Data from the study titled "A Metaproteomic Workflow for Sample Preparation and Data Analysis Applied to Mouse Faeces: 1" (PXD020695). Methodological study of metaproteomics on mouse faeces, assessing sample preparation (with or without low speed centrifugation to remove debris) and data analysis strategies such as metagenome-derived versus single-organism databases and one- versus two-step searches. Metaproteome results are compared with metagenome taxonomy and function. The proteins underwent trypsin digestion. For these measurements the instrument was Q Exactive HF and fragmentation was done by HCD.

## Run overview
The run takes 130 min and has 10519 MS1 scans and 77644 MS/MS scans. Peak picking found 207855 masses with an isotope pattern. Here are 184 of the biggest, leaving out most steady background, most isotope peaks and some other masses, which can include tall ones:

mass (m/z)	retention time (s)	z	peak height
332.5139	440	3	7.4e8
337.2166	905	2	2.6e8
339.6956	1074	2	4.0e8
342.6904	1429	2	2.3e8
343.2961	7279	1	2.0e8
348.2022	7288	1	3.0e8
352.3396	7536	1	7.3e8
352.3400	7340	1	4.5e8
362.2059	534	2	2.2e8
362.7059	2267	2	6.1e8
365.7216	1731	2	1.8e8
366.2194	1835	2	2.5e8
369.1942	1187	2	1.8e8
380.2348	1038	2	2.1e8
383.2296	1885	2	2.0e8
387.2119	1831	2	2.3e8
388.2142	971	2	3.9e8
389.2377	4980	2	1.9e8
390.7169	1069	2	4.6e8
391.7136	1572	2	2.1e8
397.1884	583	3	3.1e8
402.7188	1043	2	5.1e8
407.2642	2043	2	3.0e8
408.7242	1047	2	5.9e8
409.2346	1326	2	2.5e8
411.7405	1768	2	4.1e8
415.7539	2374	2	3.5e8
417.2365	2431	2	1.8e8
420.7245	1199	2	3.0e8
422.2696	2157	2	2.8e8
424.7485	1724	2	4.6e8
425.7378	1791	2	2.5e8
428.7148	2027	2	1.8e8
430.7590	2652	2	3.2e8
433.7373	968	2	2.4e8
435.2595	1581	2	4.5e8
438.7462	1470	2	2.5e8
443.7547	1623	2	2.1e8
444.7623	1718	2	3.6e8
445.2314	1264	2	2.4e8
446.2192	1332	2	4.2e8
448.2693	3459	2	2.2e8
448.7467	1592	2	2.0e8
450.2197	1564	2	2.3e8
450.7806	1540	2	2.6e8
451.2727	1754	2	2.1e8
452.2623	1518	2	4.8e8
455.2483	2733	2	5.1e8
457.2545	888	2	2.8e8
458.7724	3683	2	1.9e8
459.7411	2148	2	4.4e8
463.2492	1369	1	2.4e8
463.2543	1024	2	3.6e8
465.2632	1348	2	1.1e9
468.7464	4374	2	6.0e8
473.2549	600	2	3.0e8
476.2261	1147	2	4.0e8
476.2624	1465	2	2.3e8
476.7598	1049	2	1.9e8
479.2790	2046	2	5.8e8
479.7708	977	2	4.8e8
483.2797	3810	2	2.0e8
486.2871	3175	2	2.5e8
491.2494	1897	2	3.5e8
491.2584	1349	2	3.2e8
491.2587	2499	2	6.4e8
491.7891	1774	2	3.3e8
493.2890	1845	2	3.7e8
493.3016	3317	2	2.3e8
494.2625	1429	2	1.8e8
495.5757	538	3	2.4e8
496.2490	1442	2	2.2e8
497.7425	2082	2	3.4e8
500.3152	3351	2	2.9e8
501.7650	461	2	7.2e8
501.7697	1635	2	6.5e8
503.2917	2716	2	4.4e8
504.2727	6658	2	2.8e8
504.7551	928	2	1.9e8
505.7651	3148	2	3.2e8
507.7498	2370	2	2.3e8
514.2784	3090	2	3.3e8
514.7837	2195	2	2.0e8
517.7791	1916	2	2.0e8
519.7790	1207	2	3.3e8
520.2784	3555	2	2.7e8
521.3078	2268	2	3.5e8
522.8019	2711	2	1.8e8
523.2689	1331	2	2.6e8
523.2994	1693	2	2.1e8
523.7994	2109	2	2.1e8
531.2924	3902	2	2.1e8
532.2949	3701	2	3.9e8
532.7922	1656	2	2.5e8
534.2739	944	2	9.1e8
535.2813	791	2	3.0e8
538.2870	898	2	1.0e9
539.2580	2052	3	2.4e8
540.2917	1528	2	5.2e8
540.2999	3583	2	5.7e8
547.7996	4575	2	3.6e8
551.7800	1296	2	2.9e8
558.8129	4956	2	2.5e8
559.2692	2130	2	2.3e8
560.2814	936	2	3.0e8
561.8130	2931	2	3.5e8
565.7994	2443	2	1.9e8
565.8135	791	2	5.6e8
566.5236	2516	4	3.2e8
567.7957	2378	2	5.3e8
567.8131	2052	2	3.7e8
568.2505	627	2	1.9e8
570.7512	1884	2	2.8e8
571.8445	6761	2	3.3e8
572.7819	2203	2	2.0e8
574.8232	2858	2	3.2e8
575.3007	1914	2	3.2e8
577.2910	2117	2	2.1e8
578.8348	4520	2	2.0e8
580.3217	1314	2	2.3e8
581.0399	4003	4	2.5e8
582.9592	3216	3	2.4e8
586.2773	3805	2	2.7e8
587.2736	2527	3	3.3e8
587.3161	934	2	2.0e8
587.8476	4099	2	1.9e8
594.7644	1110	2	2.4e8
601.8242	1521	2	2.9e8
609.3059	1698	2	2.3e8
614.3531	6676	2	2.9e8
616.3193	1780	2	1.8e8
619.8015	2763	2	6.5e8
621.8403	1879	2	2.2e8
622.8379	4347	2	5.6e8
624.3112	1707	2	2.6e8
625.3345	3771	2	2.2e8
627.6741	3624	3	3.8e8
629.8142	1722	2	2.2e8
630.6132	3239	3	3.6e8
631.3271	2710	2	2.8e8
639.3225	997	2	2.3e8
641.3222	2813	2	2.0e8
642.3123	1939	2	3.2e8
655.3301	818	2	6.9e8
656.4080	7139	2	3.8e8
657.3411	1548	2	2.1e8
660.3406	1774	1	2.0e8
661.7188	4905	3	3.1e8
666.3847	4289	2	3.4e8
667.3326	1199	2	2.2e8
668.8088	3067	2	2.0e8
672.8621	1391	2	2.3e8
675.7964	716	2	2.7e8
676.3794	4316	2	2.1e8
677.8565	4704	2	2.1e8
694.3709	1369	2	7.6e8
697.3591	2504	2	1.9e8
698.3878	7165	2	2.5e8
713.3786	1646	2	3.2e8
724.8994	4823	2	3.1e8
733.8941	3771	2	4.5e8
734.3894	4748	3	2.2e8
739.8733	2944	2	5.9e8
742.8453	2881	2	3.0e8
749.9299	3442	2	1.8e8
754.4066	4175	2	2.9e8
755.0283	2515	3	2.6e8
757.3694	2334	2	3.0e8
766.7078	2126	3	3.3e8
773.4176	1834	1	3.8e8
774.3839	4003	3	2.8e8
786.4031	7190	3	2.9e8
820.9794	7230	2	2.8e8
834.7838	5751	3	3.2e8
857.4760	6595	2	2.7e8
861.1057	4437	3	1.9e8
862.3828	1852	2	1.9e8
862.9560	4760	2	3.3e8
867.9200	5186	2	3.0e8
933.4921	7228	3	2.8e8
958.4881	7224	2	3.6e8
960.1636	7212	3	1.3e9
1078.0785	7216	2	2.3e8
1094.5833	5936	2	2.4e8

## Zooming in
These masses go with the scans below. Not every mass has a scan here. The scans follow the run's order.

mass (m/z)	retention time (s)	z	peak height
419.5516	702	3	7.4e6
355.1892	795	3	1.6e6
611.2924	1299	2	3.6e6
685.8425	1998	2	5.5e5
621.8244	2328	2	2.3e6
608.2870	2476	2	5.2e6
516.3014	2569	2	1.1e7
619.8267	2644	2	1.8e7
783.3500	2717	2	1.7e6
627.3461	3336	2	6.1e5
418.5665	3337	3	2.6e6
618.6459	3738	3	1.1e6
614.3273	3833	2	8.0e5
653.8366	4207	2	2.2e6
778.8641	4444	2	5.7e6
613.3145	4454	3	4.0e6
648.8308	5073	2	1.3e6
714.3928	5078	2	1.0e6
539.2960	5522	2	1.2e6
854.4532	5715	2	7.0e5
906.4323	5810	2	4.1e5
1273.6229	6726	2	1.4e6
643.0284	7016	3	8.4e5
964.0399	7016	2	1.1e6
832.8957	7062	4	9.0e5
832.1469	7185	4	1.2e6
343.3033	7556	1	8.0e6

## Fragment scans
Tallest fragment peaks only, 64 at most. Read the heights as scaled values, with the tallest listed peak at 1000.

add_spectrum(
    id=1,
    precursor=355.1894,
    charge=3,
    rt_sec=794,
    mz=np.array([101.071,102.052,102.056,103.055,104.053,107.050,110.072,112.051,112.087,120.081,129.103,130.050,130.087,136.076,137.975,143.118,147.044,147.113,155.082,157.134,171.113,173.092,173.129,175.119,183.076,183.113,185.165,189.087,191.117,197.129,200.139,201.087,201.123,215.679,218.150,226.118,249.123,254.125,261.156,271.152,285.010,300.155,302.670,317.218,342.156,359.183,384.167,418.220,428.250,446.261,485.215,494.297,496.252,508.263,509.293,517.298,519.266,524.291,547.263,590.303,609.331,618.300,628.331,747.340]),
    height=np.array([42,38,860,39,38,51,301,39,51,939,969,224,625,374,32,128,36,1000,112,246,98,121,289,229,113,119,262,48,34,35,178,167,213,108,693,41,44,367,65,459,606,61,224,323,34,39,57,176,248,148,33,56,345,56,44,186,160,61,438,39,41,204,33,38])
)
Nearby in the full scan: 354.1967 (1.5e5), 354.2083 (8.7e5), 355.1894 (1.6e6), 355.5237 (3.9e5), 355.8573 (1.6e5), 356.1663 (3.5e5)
Assignments:
147.11 y1 +K
218.15 y2 +A
317.22 y3 +V
446.26 y4 +E
517.30 y5 +A
271.15 b2 +NR
418.22 b3 +F
547.26 b4 +E
618.30 b5 +A
747.34 b6 +E
129.10 y1-H2O
130.09 y1-NH3
200.14 y2-H2O
201.12 y2-NH3
428.25 y4-H2O
628.33 y6-H2O
254.13 b2-NH3
519.27 a4
590.30 a5
143.12 int(VA-CO)
171.11 int(VA)
173.09 int(EA-CO)
183.08 int(EA-H2O)
201.09 int(EA)
300.16 int(AEV)
102.06 immonium E
112.09 immonium R-NH3
120.08 immonium F
Proposed peptide: NRFEAEVAK
P(correct): 99%
Competing matches: none found

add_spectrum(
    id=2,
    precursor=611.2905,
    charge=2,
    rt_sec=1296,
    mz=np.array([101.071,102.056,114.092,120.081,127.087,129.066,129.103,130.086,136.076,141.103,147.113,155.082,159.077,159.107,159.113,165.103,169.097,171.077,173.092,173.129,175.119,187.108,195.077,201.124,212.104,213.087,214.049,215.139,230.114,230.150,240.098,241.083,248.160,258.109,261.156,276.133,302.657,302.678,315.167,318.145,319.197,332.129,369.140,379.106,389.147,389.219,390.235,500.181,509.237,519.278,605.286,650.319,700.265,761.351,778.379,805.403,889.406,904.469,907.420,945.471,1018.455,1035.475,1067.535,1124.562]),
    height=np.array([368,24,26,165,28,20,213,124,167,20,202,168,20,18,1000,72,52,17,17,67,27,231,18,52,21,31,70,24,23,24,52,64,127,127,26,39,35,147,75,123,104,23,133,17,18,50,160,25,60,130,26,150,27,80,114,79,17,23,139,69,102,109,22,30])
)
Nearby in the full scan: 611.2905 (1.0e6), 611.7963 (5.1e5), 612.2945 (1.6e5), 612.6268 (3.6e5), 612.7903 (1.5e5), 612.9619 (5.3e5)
Assignments:
147.11 y1 +K
248.16 y2 +T
319.20 y3 +A
390.24 y4 +A
519.28 y5 +E
650.32 y6 +M
778.38 y7 +Q
907.42 y8 +E
1035.48 y9 +Q
187.11 b2 +SV
315.17 b3 +Q
129.10 y1-H2O
130.09 y1-NH3
230.15 y2-H2O
761.35 y7-NH3
889.41 y8-H2O
1018.46 y9-NH3
509.24 y9-H2O++
169.10 b2-H2O
159.11 a2
155.08 int(AT-H2O)
173.09 int(AT)
230.11 int(QE-CO)
240.10 int(QE-H2O)
258.11 int(QE)
332.13 int(MEA)
389.15 int(EQM)
101.07 immonium Q
102.06 immonium E
Proposed peptide: SVQEQMEAATK
P(correct): 90%
Competing matches: none found

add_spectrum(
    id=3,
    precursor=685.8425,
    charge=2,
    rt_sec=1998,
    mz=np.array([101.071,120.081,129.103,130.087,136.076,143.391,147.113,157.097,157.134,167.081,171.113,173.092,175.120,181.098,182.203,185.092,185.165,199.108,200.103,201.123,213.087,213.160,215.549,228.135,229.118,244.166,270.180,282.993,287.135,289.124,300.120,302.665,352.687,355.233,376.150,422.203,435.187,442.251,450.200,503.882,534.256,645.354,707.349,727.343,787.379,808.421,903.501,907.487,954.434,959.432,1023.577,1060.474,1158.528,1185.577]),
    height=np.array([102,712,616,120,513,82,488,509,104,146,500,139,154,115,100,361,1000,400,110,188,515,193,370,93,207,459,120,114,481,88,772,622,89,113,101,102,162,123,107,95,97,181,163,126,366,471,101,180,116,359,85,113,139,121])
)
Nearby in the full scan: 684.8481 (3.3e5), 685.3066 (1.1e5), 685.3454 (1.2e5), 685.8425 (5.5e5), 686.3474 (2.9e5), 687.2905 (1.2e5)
Assignments: none made
Proposed peptide: not identified

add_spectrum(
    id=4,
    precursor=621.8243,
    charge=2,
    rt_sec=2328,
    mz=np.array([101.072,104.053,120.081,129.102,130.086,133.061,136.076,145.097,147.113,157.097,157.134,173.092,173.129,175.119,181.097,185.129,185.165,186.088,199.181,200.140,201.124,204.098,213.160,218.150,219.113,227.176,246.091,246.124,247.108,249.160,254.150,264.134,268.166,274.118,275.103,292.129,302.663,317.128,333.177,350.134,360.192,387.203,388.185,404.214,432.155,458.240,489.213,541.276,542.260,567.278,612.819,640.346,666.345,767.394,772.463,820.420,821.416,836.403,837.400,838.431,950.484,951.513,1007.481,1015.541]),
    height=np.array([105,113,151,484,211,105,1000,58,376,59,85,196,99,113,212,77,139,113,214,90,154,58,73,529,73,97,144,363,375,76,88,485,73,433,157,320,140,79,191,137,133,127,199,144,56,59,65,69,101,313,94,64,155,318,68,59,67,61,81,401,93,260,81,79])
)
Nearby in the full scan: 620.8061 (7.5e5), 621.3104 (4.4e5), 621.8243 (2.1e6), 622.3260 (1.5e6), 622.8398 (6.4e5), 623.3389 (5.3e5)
Assignments:
147.11 y1 +K
218.15 y2 +A
333.18 y3 +D
404.21 y4 +A
567.28 y5 +Y
666.35 y6 +V
767.39 y7 +T
838.43 y8 +A
951.51 y9 +I
292.13 b2 +QY
129.10 y1-H2O
130.09 y1-NH3
200.14 y2-H2O
201.12 y2-NH3
820.42 y8-H2O
274.12 b2-H2O
275.10 b2-NH3
387.20 b3-H2O
388.19 b3-NH3
458.24 b4-H2O
821.42 b7-H2O
1007.48 b9-H2O
101.07 a1
264.13 a2
612.82 precursor-H2O++
145.10 int(AT-CO)
157.13 int(IA-CO)
173.09 int(AT)
185.13 int(IA)
350.13 int(YAD)
136.08 immonium Y
Proposed peptide: QYIATVYADAK
P(correct): 99%
Competing matches: none found

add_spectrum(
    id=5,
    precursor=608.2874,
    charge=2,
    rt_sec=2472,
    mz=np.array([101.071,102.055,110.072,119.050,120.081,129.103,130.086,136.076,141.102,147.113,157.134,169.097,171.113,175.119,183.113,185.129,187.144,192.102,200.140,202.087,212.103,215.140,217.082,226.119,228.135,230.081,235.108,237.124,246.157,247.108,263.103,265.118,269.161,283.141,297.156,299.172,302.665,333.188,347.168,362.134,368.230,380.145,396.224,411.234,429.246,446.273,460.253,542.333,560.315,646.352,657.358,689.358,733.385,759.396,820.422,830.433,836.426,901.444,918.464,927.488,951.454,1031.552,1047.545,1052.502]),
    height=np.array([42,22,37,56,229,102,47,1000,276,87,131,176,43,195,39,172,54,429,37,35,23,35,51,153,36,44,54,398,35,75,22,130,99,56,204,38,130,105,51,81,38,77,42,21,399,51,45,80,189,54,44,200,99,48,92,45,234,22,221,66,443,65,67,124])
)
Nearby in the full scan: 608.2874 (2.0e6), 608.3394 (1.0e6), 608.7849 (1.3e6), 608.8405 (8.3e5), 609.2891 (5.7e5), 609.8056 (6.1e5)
Assignments:
175.12 y1 +R
246.16 y2 +A
333.19 y3 +S
446.27 y4 +I
560.32 y5 +N
689.36 y6 +E
836.43 y7 +F
951.45 y8 +D
1052.50 y9 +T
265.12 b2 +YT
380.15 b3 +D
429.25 y4-NH3
247.11 b2-H2O
362.13 b3-H2O
237.12 a2
200.14 int(NI-CO)
217.08 int(TD)
228.14 int(NI)
235.11 int(DF-CO)
263.10 int(DF)
102.06 immonium E
120.08 immonium F
136.08 immonium Y
Proposed peptide: YTDFENISAR
P(correct): 99%
Competing matches: none found

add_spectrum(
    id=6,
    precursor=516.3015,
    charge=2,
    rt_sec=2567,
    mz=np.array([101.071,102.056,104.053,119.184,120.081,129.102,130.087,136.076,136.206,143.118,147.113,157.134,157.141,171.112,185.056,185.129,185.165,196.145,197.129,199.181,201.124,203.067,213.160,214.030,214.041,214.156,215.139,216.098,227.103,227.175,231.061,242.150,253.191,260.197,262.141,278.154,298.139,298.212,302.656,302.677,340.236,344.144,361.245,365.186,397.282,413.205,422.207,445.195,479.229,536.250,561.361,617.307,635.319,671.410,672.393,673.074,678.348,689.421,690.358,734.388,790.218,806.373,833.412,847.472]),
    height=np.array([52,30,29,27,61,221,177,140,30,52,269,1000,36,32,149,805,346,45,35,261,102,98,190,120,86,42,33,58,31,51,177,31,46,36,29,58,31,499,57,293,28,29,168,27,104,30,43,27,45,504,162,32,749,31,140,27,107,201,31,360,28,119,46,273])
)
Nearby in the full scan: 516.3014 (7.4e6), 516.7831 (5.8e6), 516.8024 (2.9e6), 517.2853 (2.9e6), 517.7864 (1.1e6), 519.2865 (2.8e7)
Assignments:
147.11 y1 +K
278.15 y2 +M
365.19 y3 +S
422.21 y4 +G
479.23 y5 +G
536.25 y6 +G
635.32 y7 +V
734.39 y8 +V
847.47 y9 +I
185.13 b2 +AI
298.21 b3 +I
397.28 b4 +V
129.10 y1-H2O
130.09 y1-NH3
617.31 y7-H2O
157.13 a2
185.17 int(IV-CO)
199.18 int(II-CO)
213.16 int(IV)
227.18 int(II)
104.05 immonium M
Proposed peptide: AIIVVGGGSMK
P(correct): 99%
Competing matches: none found

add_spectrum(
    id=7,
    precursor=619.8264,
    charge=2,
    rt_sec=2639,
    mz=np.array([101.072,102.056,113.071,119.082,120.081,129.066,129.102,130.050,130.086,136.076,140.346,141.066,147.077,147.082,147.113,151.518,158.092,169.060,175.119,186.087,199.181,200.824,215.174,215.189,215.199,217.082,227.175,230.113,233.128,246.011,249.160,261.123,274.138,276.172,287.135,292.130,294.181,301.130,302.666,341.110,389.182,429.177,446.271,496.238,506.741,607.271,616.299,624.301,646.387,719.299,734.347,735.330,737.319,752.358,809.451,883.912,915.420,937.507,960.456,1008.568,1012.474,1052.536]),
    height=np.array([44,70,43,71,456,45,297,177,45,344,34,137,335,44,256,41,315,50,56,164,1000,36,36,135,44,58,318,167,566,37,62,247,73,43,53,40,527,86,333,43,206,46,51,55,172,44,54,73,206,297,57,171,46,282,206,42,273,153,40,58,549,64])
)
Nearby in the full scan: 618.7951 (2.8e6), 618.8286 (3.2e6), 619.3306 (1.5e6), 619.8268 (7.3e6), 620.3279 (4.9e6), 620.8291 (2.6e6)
Assignments:
147.11 y1 +K
294.18 y2 +F
496.24 y4 +SD
624.30 y5 +Q
752.36 y6 +Q
915.42 y7 +Y
1012.47 y8 +P
506.74 y8++
227.18 b2 +IL
129.10 y1-H2O
130.09 y1-NH3
276.17 y2-H2O
607.27 y5-NH3
734.35 y6-H2O
735.33 y6-NH3
199.18 a2
233.13 int(PY-CO)
261.12 int(PY)
292.13 int(YQ)
389.18 int(PYQ)
719.30 int(PYQQSD)
101.07 immonium Q
120.08 immonium F
136.08 immonium Y
Proposed peptide: ILPYQQSDFK
P(correct): 99%
Competing matches: none found

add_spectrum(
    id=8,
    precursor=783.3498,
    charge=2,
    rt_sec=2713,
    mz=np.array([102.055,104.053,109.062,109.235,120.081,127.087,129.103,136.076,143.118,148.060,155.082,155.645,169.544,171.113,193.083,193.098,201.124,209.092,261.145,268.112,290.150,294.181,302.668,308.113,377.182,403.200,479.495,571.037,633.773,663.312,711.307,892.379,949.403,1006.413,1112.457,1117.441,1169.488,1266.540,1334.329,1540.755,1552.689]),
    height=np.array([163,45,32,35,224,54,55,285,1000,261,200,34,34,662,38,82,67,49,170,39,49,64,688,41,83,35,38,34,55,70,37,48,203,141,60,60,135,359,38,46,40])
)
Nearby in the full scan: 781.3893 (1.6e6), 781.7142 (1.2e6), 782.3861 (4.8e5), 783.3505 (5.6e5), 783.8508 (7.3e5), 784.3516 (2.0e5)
Assignments:
148.06 y1 +E
261.15 y2 +I
663.31 y5 +RDM
892.38 y7 +ND
949.40 y8 +G
1112.46 y9 +Y
1169.49 y10 +G
1266.54 y11 +P
633.77 y11++
171.11 b2 +GI
143.12 a2
127.09 int(PG-CO)
155.08 int(PG)
102.06 immonium E
104.05 immonium M
136.08 immonium Y
Proposed peptide: GIEPGYGNDRDMIE
P(correct): 99%
Competing matches: none found

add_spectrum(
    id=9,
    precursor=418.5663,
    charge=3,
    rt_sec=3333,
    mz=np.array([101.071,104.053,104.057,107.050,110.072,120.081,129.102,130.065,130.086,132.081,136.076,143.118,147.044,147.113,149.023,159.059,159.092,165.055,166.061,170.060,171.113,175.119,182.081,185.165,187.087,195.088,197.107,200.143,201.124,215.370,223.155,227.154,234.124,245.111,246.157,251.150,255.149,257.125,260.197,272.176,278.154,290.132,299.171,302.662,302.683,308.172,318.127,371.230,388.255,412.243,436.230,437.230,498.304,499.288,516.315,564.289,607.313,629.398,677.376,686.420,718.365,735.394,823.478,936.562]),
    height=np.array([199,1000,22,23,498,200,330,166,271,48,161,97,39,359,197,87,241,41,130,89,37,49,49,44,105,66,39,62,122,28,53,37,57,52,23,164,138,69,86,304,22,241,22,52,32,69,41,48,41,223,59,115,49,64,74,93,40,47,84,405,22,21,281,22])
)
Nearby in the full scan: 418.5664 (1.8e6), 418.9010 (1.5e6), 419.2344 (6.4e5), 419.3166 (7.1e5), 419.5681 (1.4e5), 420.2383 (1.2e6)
Assignments:
147.11 y1 +K
260.20 y2 +L
388.26 y3 +Q
516.32 y4 +Q
629.40 y5 +L
686.42 y6 +G
823.48 y7 +H
412.24 y7++
936.56 y8 +I
318.13 b2 +MW
129.10 y1-H2O
130.09 y1-NH3
371.23 y3-NH3
498.30 y4-H2O
499.29 y4-NH3
290.13 a2
143.12 int(GL-CO)
171.11 int(GL)
195.09 int(HG)
223.16 int(IH-CO)
251.15 int(IH)
257.13 int(QQ)
299.17 int(GLQ)
308.17 int(IHG)
436.23 int(HGLQ)
437.23 int(WIH)
101.07 immonium Q
104.05 immonium M
110.07 immonium H
159.09 immonium W
Proposed peptide: MWIHGLQQLK
P(correct): 99%
Competing matches: none found

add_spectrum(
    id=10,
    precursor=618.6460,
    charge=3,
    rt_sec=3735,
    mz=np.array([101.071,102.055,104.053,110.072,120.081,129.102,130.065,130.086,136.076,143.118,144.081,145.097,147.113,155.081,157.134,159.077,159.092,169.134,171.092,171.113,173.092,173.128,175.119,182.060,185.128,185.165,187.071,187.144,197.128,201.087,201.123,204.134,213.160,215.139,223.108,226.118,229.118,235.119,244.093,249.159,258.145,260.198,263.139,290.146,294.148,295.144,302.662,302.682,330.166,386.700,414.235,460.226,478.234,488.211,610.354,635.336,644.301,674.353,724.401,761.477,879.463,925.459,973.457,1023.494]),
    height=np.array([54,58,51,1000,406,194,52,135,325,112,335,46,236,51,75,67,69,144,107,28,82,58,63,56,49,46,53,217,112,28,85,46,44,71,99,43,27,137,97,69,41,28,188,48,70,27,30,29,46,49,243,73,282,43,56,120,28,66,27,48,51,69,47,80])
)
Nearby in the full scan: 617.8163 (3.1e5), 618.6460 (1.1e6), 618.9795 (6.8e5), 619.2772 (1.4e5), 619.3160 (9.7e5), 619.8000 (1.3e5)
Assignments:
147.11 y1 +K
294.15 y2 +M(ox)
478.23 y4 +PS
674.35 y6 +PV
235.12 b2 +HP
635.34 b6
386.70 b7++ +H
129.10 y1-H2O
130.09 y1-NH3
414.24 y4-CH4SO
610.35 y6-CH4SO
724.40 y7-CH4SO
104.05 immonium M
110.07 immonium H
120.08 immonium F
Proposed peptide: HPVIGMHFFNPVPSM(ox)K
P(correct): 99%
Competing matches: none found

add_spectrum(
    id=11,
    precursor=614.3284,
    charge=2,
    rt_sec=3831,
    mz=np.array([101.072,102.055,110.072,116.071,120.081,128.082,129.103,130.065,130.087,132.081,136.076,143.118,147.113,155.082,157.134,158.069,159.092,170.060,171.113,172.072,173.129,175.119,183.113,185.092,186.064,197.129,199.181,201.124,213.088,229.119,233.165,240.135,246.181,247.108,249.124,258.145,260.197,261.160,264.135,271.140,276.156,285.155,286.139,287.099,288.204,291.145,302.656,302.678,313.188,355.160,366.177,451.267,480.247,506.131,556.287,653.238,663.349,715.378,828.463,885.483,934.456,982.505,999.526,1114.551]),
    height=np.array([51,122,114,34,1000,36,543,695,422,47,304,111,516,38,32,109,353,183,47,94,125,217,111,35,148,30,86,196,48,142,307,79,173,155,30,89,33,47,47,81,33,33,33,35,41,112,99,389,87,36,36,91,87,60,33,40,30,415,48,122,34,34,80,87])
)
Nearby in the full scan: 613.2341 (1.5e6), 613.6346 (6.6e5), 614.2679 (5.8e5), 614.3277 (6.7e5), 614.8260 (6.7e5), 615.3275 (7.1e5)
Assignments:
175.12 y1 +R
288.20 y2 +I
451.27 y3 +Y
715.38 y5 +TY
828.46 y6 +L
885.48 y7 +G
999.53 y8 +N
1114.55 y9 +D
229.12 b2 +LD
982.51 y8-NH3
201.12 a2
136.08 immonium Y
Proposed peptide: LDNGLTYYIR
P(correct): 90%
Competing matches: none found

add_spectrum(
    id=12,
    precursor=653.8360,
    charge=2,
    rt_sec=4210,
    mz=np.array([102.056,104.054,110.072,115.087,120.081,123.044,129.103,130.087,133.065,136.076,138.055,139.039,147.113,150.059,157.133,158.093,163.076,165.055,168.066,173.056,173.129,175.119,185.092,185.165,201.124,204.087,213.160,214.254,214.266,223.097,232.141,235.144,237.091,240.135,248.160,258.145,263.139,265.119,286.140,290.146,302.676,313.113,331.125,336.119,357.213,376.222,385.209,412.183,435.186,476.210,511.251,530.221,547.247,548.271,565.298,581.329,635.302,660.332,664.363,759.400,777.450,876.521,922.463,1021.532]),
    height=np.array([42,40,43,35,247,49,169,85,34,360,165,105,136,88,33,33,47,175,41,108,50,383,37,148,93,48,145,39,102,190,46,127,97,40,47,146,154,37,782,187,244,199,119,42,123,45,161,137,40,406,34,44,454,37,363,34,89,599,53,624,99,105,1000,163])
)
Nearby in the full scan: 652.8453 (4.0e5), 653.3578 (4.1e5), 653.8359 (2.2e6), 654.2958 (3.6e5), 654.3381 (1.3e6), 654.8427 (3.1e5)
Assignments:
175.12 y1 +R
290.15 y2 +D
476.21 y4 +GE
547.25 y5 +A
660.33 y6 +L
759.40 y7 +V
922.46 y8 +Y
1021.53 y9 +V
173.06 b2 +GD
286.14 b3 +I
385.21 b4 +V
548.27 b5 +Y
158.09 y1-NH3
530.22 y5-NH3
258.15 a3
357.21 a4
185.17 int(IV-CO)
213.16 int(IV)
235.14 int(VY-CO)
263.14 int(VY)
376.22 int(IVY)
102.06 immonium E
136.08 immonium Y
Proposed peptide: GDIVYVLAGEDR
P(correct): 99%
Competing matches: none found

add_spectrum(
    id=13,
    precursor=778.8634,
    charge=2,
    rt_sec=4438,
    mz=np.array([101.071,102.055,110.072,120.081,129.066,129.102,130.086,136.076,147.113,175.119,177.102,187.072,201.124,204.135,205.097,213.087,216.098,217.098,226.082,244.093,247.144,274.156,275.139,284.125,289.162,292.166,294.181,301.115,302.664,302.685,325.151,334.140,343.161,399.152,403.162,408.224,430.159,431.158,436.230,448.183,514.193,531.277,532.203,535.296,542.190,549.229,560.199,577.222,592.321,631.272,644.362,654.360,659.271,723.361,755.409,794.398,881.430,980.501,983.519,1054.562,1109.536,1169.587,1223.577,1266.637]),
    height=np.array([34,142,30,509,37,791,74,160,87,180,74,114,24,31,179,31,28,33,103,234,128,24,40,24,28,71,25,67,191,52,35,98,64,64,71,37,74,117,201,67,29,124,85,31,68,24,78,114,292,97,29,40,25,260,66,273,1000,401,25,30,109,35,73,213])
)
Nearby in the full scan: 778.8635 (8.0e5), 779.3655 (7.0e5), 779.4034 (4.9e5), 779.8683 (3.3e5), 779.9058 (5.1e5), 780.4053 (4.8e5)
Assignments:
175.12 y1 +R
289.16 y2 +N
436.23 y3 +F
535.30 y4 +V
592.32 y5 +G
723.36 y6 +M
794.40 y7 +A
881.43 y8 +S
980.50 y9 +V
1109.54 y10 +E
1223.58 y11 +N
205.10 b2 +FG
334.14 b3 +E
448.18 b4 +N
577.22 b5 +E
431.16 b4-NH3
560.20 b5-NH3
659.27 b6-NH3
177.10 a2
549.23 a5
187.07 int(GE)
216.10 int(EN-CO)
226.08 int(EN-H2O)
244.09 int(EN)
247.14 int(VF)
301.12 int(GEN)
325.15 int(NEV-H2O)
343.16 int(NEV)
430.16 int(GENE)
102.06 immonium E
120.08 immonium F
Proposed peptide: FGENEVSAMGVFNR
P(correct): 99%
Competing matches: none found

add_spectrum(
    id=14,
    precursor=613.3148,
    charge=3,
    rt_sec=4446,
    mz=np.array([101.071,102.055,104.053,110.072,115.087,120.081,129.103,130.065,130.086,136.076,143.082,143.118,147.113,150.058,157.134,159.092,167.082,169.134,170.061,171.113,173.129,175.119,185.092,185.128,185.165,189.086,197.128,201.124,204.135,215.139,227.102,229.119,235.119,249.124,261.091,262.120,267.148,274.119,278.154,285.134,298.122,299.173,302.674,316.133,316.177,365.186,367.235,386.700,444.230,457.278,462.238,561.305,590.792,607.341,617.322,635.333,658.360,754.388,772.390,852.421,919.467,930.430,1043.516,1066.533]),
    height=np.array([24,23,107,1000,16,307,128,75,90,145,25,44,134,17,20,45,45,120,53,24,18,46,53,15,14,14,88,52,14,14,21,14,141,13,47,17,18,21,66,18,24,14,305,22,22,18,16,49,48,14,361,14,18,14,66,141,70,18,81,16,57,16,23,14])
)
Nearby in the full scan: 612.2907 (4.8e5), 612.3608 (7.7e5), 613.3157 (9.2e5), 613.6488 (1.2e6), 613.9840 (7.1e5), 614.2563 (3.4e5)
Compared with scan 10, this peptide measures about 15.99 Da lighter. Recurring here: that scan's b2, b6, b7++ and y1. Moved by the same mass: that scan's y2 to 278.15, y4 to 462.24, y6 to 658.36.
Assignments:
147.11 y1 +K
278.15 y2 +M
365.19 y3 +S
462.24 y4 +P
561.31 y5 +V
658.36 y6 +P
235.12 b2 +HP
635.33 b6
772.39 b7 +H
386.70 b7++
919.47 b8 +F
1066.53 b9 +F
590.79 b10++ +N
129.10 y1-H2O
130.09 y1-NH3
444.23 y4-H2O
316.18 b3-H2O
617.32 b6-H2O
754.39 b7-H2O
607.34 a6
143.12 int(IG-CO)
167.08 int(PS-H2O)
169.13 int(PV-CO)
171.11 int(IG)
185.09 int(PS)
197.13 int(PV)
262.12 int(FN)
285.13 int(HF)
298.12 int(PSM-H2O)
316.13 int(PSM)
367.24 int(PVIG)
104.05 immonium M
110.07 immonium H
120.08 immonium F
Proposed peptide: HPVIGMHFFNPVPSMK
P(correct): 99%
Competing matches: none found

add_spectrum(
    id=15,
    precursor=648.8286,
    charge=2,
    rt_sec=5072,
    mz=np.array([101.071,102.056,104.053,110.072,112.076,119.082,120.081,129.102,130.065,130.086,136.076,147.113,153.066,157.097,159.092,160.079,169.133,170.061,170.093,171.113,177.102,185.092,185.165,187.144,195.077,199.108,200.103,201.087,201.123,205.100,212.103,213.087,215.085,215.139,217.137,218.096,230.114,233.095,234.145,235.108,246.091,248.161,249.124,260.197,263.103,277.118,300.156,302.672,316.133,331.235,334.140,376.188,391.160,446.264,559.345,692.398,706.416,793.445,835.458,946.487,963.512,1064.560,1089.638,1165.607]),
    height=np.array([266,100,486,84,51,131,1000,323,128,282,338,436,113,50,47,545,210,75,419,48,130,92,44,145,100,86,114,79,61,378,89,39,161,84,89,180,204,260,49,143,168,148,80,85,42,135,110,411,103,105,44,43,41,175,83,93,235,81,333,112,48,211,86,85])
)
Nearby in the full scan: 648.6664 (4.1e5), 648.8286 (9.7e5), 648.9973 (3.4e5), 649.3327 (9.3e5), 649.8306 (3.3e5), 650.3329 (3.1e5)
Assignments:
147.11 y1 +K
260.20 y2 +I
331.24 y3 +A
446.26 y4 +D
559.35 y5 +I
706.42 y6 +F
835.46 y7 +E
963.51 y8 +Q
1064.56 y9 +T
1165.61 y10 +T
233.10 b2 +MT
334.14 b3 +T
129.10 y1-H2O
130.09 y1-NH3
946.49 y8-NH3
215.09 b2-H2O
316.13 b3-H2O
205.10 a2
212.10 int(TQ-H2O)
230.11 int(TQ)
249.12 int(EF-CO)
277.12 int(EF)
300.16 int(IDA)
376.19 int(FID)
101.07 immonium Q
102.06 immonium E
104.05 immonium M
120.08 immonium F
Proposed peptide: MTTQEFIDAIK
P(correct): 99%
Competing matches: none found

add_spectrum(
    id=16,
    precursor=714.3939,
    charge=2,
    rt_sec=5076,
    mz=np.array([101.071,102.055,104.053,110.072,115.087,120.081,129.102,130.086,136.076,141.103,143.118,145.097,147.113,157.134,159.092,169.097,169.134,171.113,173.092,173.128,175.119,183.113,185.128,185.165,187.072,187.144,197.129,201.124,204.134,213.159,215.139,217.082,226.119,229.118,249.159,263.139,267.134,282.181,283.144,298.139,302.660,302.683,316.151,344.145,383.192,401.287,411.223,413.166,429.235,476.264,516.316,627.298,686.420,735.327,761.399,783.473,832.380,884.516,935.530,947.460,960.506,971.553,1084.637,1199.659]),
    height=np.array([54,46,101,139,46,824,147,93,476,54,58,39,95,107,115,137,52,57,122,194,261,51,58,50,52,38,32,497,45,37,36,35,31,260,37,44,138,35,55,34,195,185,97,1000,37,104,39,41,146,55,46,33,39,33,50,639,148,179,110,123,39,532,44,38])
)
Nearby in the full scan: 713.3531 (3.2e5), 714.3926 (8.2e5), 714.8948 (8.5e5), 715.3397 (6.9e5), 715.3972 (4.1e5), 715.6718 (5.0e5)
Assignments:
175.12 y1 +R
401.29 y3 +LI
516.32 y4 +D
686.42 y6 +GI
783.47 y7 +P
884.52 y8 +T
971.55 y9 +S
1084.64 y10 +I
1199.66 y11 +D
229.12 b2 +LD
344.15 b3 +D
627.30 b6-H2O
201.12 a2
316.15 a3
143.12 int(GI-CO)
171.11 int(GI)
383.19 int(PGID)
Proposed peptide: LDDISTPGIDLIR
P(correct): 99%
Competing matches: none found

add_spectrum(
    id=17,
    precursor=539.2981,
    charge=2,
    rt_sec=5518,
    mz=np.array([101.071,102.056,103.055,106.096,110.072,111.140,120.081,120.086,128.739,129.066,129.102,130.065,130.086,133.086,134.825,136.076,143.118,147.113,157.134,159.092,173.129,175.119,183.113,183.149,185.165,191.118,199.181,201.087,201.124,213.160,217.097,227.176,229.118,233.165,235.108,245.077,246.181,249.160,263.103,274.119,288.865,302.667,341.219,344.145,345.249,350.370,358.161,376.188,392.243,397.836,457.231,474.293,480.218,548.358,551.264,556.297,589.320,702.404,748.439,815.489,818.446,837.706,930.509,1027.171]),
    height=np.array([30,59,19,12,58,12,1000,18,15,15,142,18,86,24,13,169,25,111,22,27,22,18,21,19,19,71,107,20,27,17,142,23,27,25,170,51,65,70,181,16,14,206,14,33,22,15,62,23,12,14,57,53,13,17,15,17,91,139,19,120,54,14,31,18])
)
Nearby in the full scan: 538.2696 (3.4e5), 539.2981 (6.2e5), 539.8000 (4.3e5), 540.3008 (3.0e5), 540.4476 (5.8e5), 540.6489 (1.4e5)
Assignments:
147.11 y1 +K
246.18 y2 +V
345.25 y3 +V
474.29 y4 +E
589.32 y5 +D
702.40 y6 +L
815.49 y7 +I
930.51 y8 +D
263.10 b2 +FD
376.19 b3 +I
129.10 y1-H2O
130.09 y1-NH3
235.11 a2
199.18 int(IL-CO)
201.12 int(DI-CO)
227.18 int(IL)
229.12 int(DI)
245.08 int(DE)
344.15 int(DEV)
358.16 int(LDE)
457.23 int(DILD)
102.06 immonium E
120.08 immonium F
Proposed peptide: FDILDEVVK
P(correct): 99%
Competing matches: none found

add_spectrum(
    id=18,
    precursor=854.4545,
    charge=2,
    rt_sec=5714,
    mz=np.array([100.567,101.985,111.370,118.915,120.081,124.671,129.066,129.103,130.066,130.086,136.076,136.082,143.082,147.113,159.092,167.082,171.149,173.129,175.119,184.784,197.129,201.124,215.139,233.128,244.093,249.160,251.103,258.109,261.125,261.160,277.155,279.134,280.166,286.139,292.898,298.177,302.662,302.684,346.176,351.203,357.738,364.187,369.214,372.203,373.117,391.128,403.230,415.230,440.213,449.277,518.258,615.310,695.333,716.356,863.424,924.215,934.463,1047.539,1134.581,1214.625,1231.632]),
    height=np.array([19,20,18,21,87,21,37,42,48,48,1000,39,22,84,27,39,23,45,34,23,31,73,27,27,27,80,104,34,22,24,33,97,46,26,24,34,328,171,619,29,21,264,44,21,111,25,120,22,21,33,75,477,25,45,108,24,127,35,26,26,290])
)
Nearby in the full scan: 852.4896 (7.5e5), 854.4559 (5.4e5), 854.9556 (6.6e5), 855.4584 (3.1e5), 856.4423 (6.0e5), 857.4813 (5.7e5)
Assignments:
147.11 y1 +K
403.23 y5
518.26 y6 +N(deam)
615.31 y7 +P
716.36 y8 +T
863.42 y9 +F
934.46 y10 +A
1047.54 y11 +L
1134.58 y12 +S
1231.63 y13 +P
201.12 b2 +LS
364.19 b3 +Y
129.10 y1-H2O
130.09 y1-NH3
346.18 b3-H2O
173.13 a2
129.07 int(GA)
244.09 int(N(deam)GA)
249.16 int(YL-CO)
251.10 int(SY)
277.16 int(YL)
280.17 int(LPS-H2O)
298.18 int(LPS)
369.21 int(PSLA)
120.08 immonium F
136.08 immonium Y
Proposed peptide: LSYLPSLAFTPN(deam)GAGAK
P(correct): 99%
Competing matches: none found

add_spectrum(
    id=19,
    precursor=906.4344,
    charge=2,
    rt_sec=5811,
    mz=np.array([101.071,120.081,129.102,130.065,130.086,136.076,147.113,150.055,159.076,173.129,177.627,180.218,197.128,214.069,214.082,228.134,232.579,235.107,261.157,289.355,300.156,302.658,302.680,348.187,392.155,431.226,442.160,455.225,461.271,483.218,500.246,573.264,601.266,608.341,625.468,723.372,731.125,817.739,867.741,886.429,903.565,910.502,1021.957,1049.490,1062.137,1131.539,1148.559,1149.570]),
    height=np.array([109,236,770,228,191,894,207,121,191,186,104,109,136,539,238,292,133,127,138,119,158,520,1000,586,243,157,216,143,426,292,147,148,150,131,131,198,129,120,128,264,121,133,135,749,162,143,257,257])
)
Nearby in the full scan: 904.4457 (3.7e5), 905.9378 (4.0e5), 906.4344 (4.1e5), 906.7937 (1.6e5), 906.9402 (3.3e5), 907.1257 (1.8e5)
Assignments:
147.11 y1 +K
261.16 y2 +N
348.19 y3 +S
461.27 y4 +L
608.34 y5 +F
723.37 y6 +D
886.43 y7 +Y
1049.49 y8 +Y
1148.56 y9 +V
159.08 b2 +AS
500.25 b5 +LNN
129.10 y1-H2O
130.09 y1-NH3
1131.54 y9-NH3
483.22 b5-NH3
228.13 int(LN)
392.16 int(NNY)
442.16 int(YYD)
120.08 immonium F
136.08 immonium Y
1149.57 y9 isotope
Proposed peptide: ASLNNYVYYDFLSNK at M+1
P(correct): 90%
Competing matches: none found

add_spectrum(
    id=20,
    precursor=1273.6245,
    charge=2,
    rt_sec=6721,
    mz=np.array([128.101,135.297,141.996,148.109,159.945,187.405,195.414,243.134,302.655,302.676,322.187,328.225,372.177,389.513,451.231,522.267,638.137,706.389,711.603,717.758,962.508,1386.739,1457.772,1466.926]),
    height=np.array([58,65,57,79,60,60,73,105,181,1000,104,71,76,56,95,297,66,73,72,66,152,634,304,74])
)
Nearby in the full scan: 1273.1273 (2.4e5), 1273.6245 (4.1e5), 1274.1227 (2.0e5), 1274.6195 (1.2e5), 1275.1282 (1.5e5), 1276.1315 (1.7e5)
Assignments:
322.19 y2 +FR
451.23 y3 +E
522.27 y4 +A
706.39 y6 +AL
243.13 b2 +IE
Proposed peptide: IEMLEN(deam)DDLAPLIDQEALAEFR
P(correct): 45%
Competing matches: IEMLENDDLAPLIDQ(deam)EALAEFR (10%); IEMLENDDLAPLIDQEALAEFR at M+1 (5%)

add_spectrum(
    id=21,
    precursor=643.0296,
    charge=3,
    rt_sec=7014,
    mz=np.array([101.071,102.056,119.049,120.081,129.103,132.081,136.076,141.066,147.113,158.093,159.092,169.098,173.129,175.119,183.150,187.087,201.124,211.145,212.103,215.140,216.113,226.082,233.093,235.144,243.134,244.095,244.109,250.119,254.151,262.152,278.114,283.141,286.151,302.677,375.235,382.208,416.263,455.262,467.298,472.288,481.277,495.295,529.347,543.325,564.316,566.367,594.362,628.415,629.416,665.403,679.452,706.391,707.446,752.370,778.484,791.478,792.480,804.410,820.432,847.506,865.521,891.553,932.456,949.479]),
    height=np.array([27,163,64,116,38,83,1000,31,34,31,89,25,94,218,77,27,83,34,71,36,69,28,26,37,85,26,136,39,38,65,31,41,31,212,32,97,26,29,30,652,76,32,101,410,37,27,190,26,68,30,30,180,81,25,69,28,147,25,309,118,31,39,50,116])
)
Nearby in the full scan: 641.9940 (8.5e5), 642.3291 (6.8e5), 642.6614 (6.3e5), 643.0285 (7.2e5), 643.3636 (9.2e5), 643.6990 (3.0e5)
Assignments:
175.12 y1 +R
262.15 y2 +S
375.24 y3 +L
472.29 y4 +P
543.33 y5 +A
706.39 y6 +Y
820.43 y7 +N
949.48 y8 +E
211.15 b2 +LP
382.21 b4 +NG
495.30 b5 +L
594.36 b6 +V
707.45 b7 +I
778.48 b8 +A
865.52 b9 +S
158.09 y1-NH3
455.26 y4-NH3
932.46 y8-NH3
847.51 b9-H2O
183.15 a2
467.30 a5
566.37 a6
679.45 a7
169.10 int(AP)
173.13 int(SL-CO)
201.12 int(SL)
212.10 int(PN)
215.14 int(LE-CO)
226.08 int(EN-H2O)
243.13 int(LE)
244.10 int(EN)
250.12 int(NY-CO)
278.11 int(NY)
481.28 int(PNGLV)
102.06 immonium E
136.08 immonium Y
Proposed peptide: LPNGLVIASLENYAPLSR
P(correct): 99%
Competing matches: none found

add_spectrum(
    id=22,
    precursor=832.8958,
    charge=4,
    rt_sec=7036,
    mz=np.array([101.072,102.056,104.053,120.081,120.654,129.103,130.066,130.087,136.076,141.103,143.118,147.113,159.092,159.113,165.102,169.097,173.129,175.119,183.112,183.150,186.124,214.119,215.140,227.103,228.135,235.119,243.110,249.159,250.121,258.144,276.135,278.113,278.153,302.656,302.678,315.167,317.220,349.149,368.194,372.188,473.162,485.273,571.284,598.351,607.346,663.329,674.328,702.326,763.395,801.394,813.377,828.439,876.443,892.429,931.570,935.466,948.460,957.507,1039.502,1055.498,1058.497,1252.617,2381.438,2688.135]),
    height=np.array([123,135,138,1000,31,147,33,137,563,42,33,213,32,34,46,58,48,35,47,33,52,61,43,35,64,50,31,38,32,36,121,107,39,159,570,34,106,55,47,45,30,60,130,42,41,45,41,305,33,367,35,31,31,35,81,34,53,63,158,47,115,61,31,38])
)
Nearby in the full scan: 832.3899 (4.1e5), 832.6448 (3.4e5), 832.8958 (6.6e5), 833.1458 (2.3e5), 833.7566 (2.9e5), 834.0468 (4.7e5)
Assignments:
147.11 y1 +K
317.22 y3 +GL
159.11 y3++
1058.50 y9
813.38 y14++
571.28 b5
702.33 b6 +M
801.39 b7 +V
948.46 b8 +F
129.10 y1-H2O
130.09 y1-NH3
674.33 a6
235.12 int(PH)
243.11 int(QN)
250.12 int(NY-CO)
276.14 int(FQ)
278.11 int(NY)
349.15 int(NYA)
101.07 immonium Q
104.05 immonium M
120.08 immonium F
136.08 immonium Y
Proposed peptide: DRDIAMVFQNYALYPHM(ox)SVYDNMAFGLK at M+3
P(correct): 60%
Competing matches: DRDIAMVFQN(deam)YALYPHM(ox)SVYDNMAFGLK at M+2 (15%); DRDIAMVFQNYALYP(ox)HMSVYDNMAFGLK at M+3 (5%)

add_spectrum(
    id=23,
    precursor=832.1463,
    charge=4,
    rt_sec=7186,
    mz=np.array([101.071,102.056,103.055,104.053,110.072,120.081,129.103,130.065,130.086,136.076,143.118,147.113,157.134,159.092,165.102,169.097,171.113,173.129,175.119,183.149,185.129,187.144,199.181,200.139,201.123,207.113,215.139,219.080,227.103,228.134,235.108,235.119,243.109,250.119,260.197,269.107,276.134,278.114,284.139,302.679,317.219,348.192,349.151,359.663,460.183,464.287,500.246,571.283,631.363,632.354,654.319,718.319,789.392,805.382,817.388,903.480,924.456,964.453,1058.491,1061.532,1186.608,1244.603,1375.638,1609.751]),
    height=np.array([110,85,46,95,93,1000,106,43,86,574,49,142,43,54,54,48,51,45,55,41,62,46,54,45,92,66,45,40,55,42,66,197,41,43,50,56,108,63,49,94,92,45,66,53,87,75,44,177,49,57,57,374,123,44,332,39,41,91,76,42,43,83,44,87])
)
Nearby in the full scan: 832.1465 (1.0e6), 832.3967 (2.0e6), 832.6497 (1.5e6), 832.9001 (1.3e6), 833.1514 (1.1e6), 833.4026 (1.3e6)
Assignments:
147.11 y1 +K
260.20 y2 +L
317.22 y3 +G
464.29 y4 +F
1058.49 y9
1244.60 y11 +SV
1375.64 y12 +M
1609.75 y14 +PH
805.38 y14++
500.25 b4
571.28 b5 +A
718.32 b6 +M(ox)
359.66 b6++
817.39 b7 +V
964.45 b8 +F
129.10 y1-H2O
130.09 y1-NH3
654.32 b6-CH4SO
789.39 a7
143.12 int(GL-CO)
157.13 int(IA-CO)
171.11 int(GL)
185.13 int(IA)
207.11 int(YA-CO)
219.08 int(AM(ox))
235.11 int(YA)
235.12 int(PH)
243.11 int(QN)
250.12 int(NY-CO)
269.11 int(HM)
276.13 int(FQ)
278.11 int(NY)
348.19 int(YAL)
349.15 int(NYA)
101.07 immonium Q
104.05 immonium M
110.07 immonium H
120.08 immonium F
136.08 immonium Y
Proposed peptide: DRDIAM(ox)VFQNYALYPHMSVYDNMAFGLK
P(correct): 90%
Competing matches: none found

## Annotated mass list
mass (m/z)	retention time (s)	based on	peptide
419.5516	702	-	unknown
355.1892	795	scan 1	NRFEAEVAK
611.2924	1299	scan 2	SVQEQMEAATK
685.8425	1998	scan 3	unknown
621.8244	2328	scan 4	QYIATVYADAK
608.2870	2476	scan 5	YTDFENISAR
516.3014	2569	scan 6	AIIVVGGGSMK
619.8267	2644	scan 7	ILPYQQSDFK
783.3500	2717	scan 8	GIEPGYGNDRDMIE
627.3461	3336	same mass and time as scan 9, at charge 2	MWIHGLQQLK
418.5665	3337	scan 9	MWIHGLQQLK
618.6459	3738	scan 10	HPVIGMHFFNPVPSM(ox)K
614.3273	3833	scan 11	LDNGLTYYIR
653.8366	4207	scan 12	GDIVYVLAGEDR
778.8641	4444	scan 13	FGENEVSAMGVFNR
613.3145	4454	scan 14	HPVIGMHFFNPVPSMK
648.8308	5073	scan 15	MTTQEFIDAIK
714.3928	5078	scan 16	LDDISTPGIDLIR
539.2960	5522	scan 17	FDILDEVVK
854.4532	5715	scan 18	LSYLPSLAFTPN(deam)GAGAK
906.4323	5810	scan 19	ASLNNYVYYDFLSNK at M+1
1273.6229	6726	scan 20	IEMLEN(deam)DDLAPLIDQEALAEFR (only a guess)
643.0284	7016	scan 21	LPNGLVIASLENYAPLSR
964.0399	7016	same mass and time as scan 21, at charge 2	LPNGLVIASLENYAPLSR
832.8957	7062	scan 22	DRDIAMVFQNYALYPHM(ox)SVYDNMAFGLK at M+3 (uncertain)
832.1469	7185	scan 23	DRDIAM(ox)VFQNYALYPHMSVYDNMAFGLK
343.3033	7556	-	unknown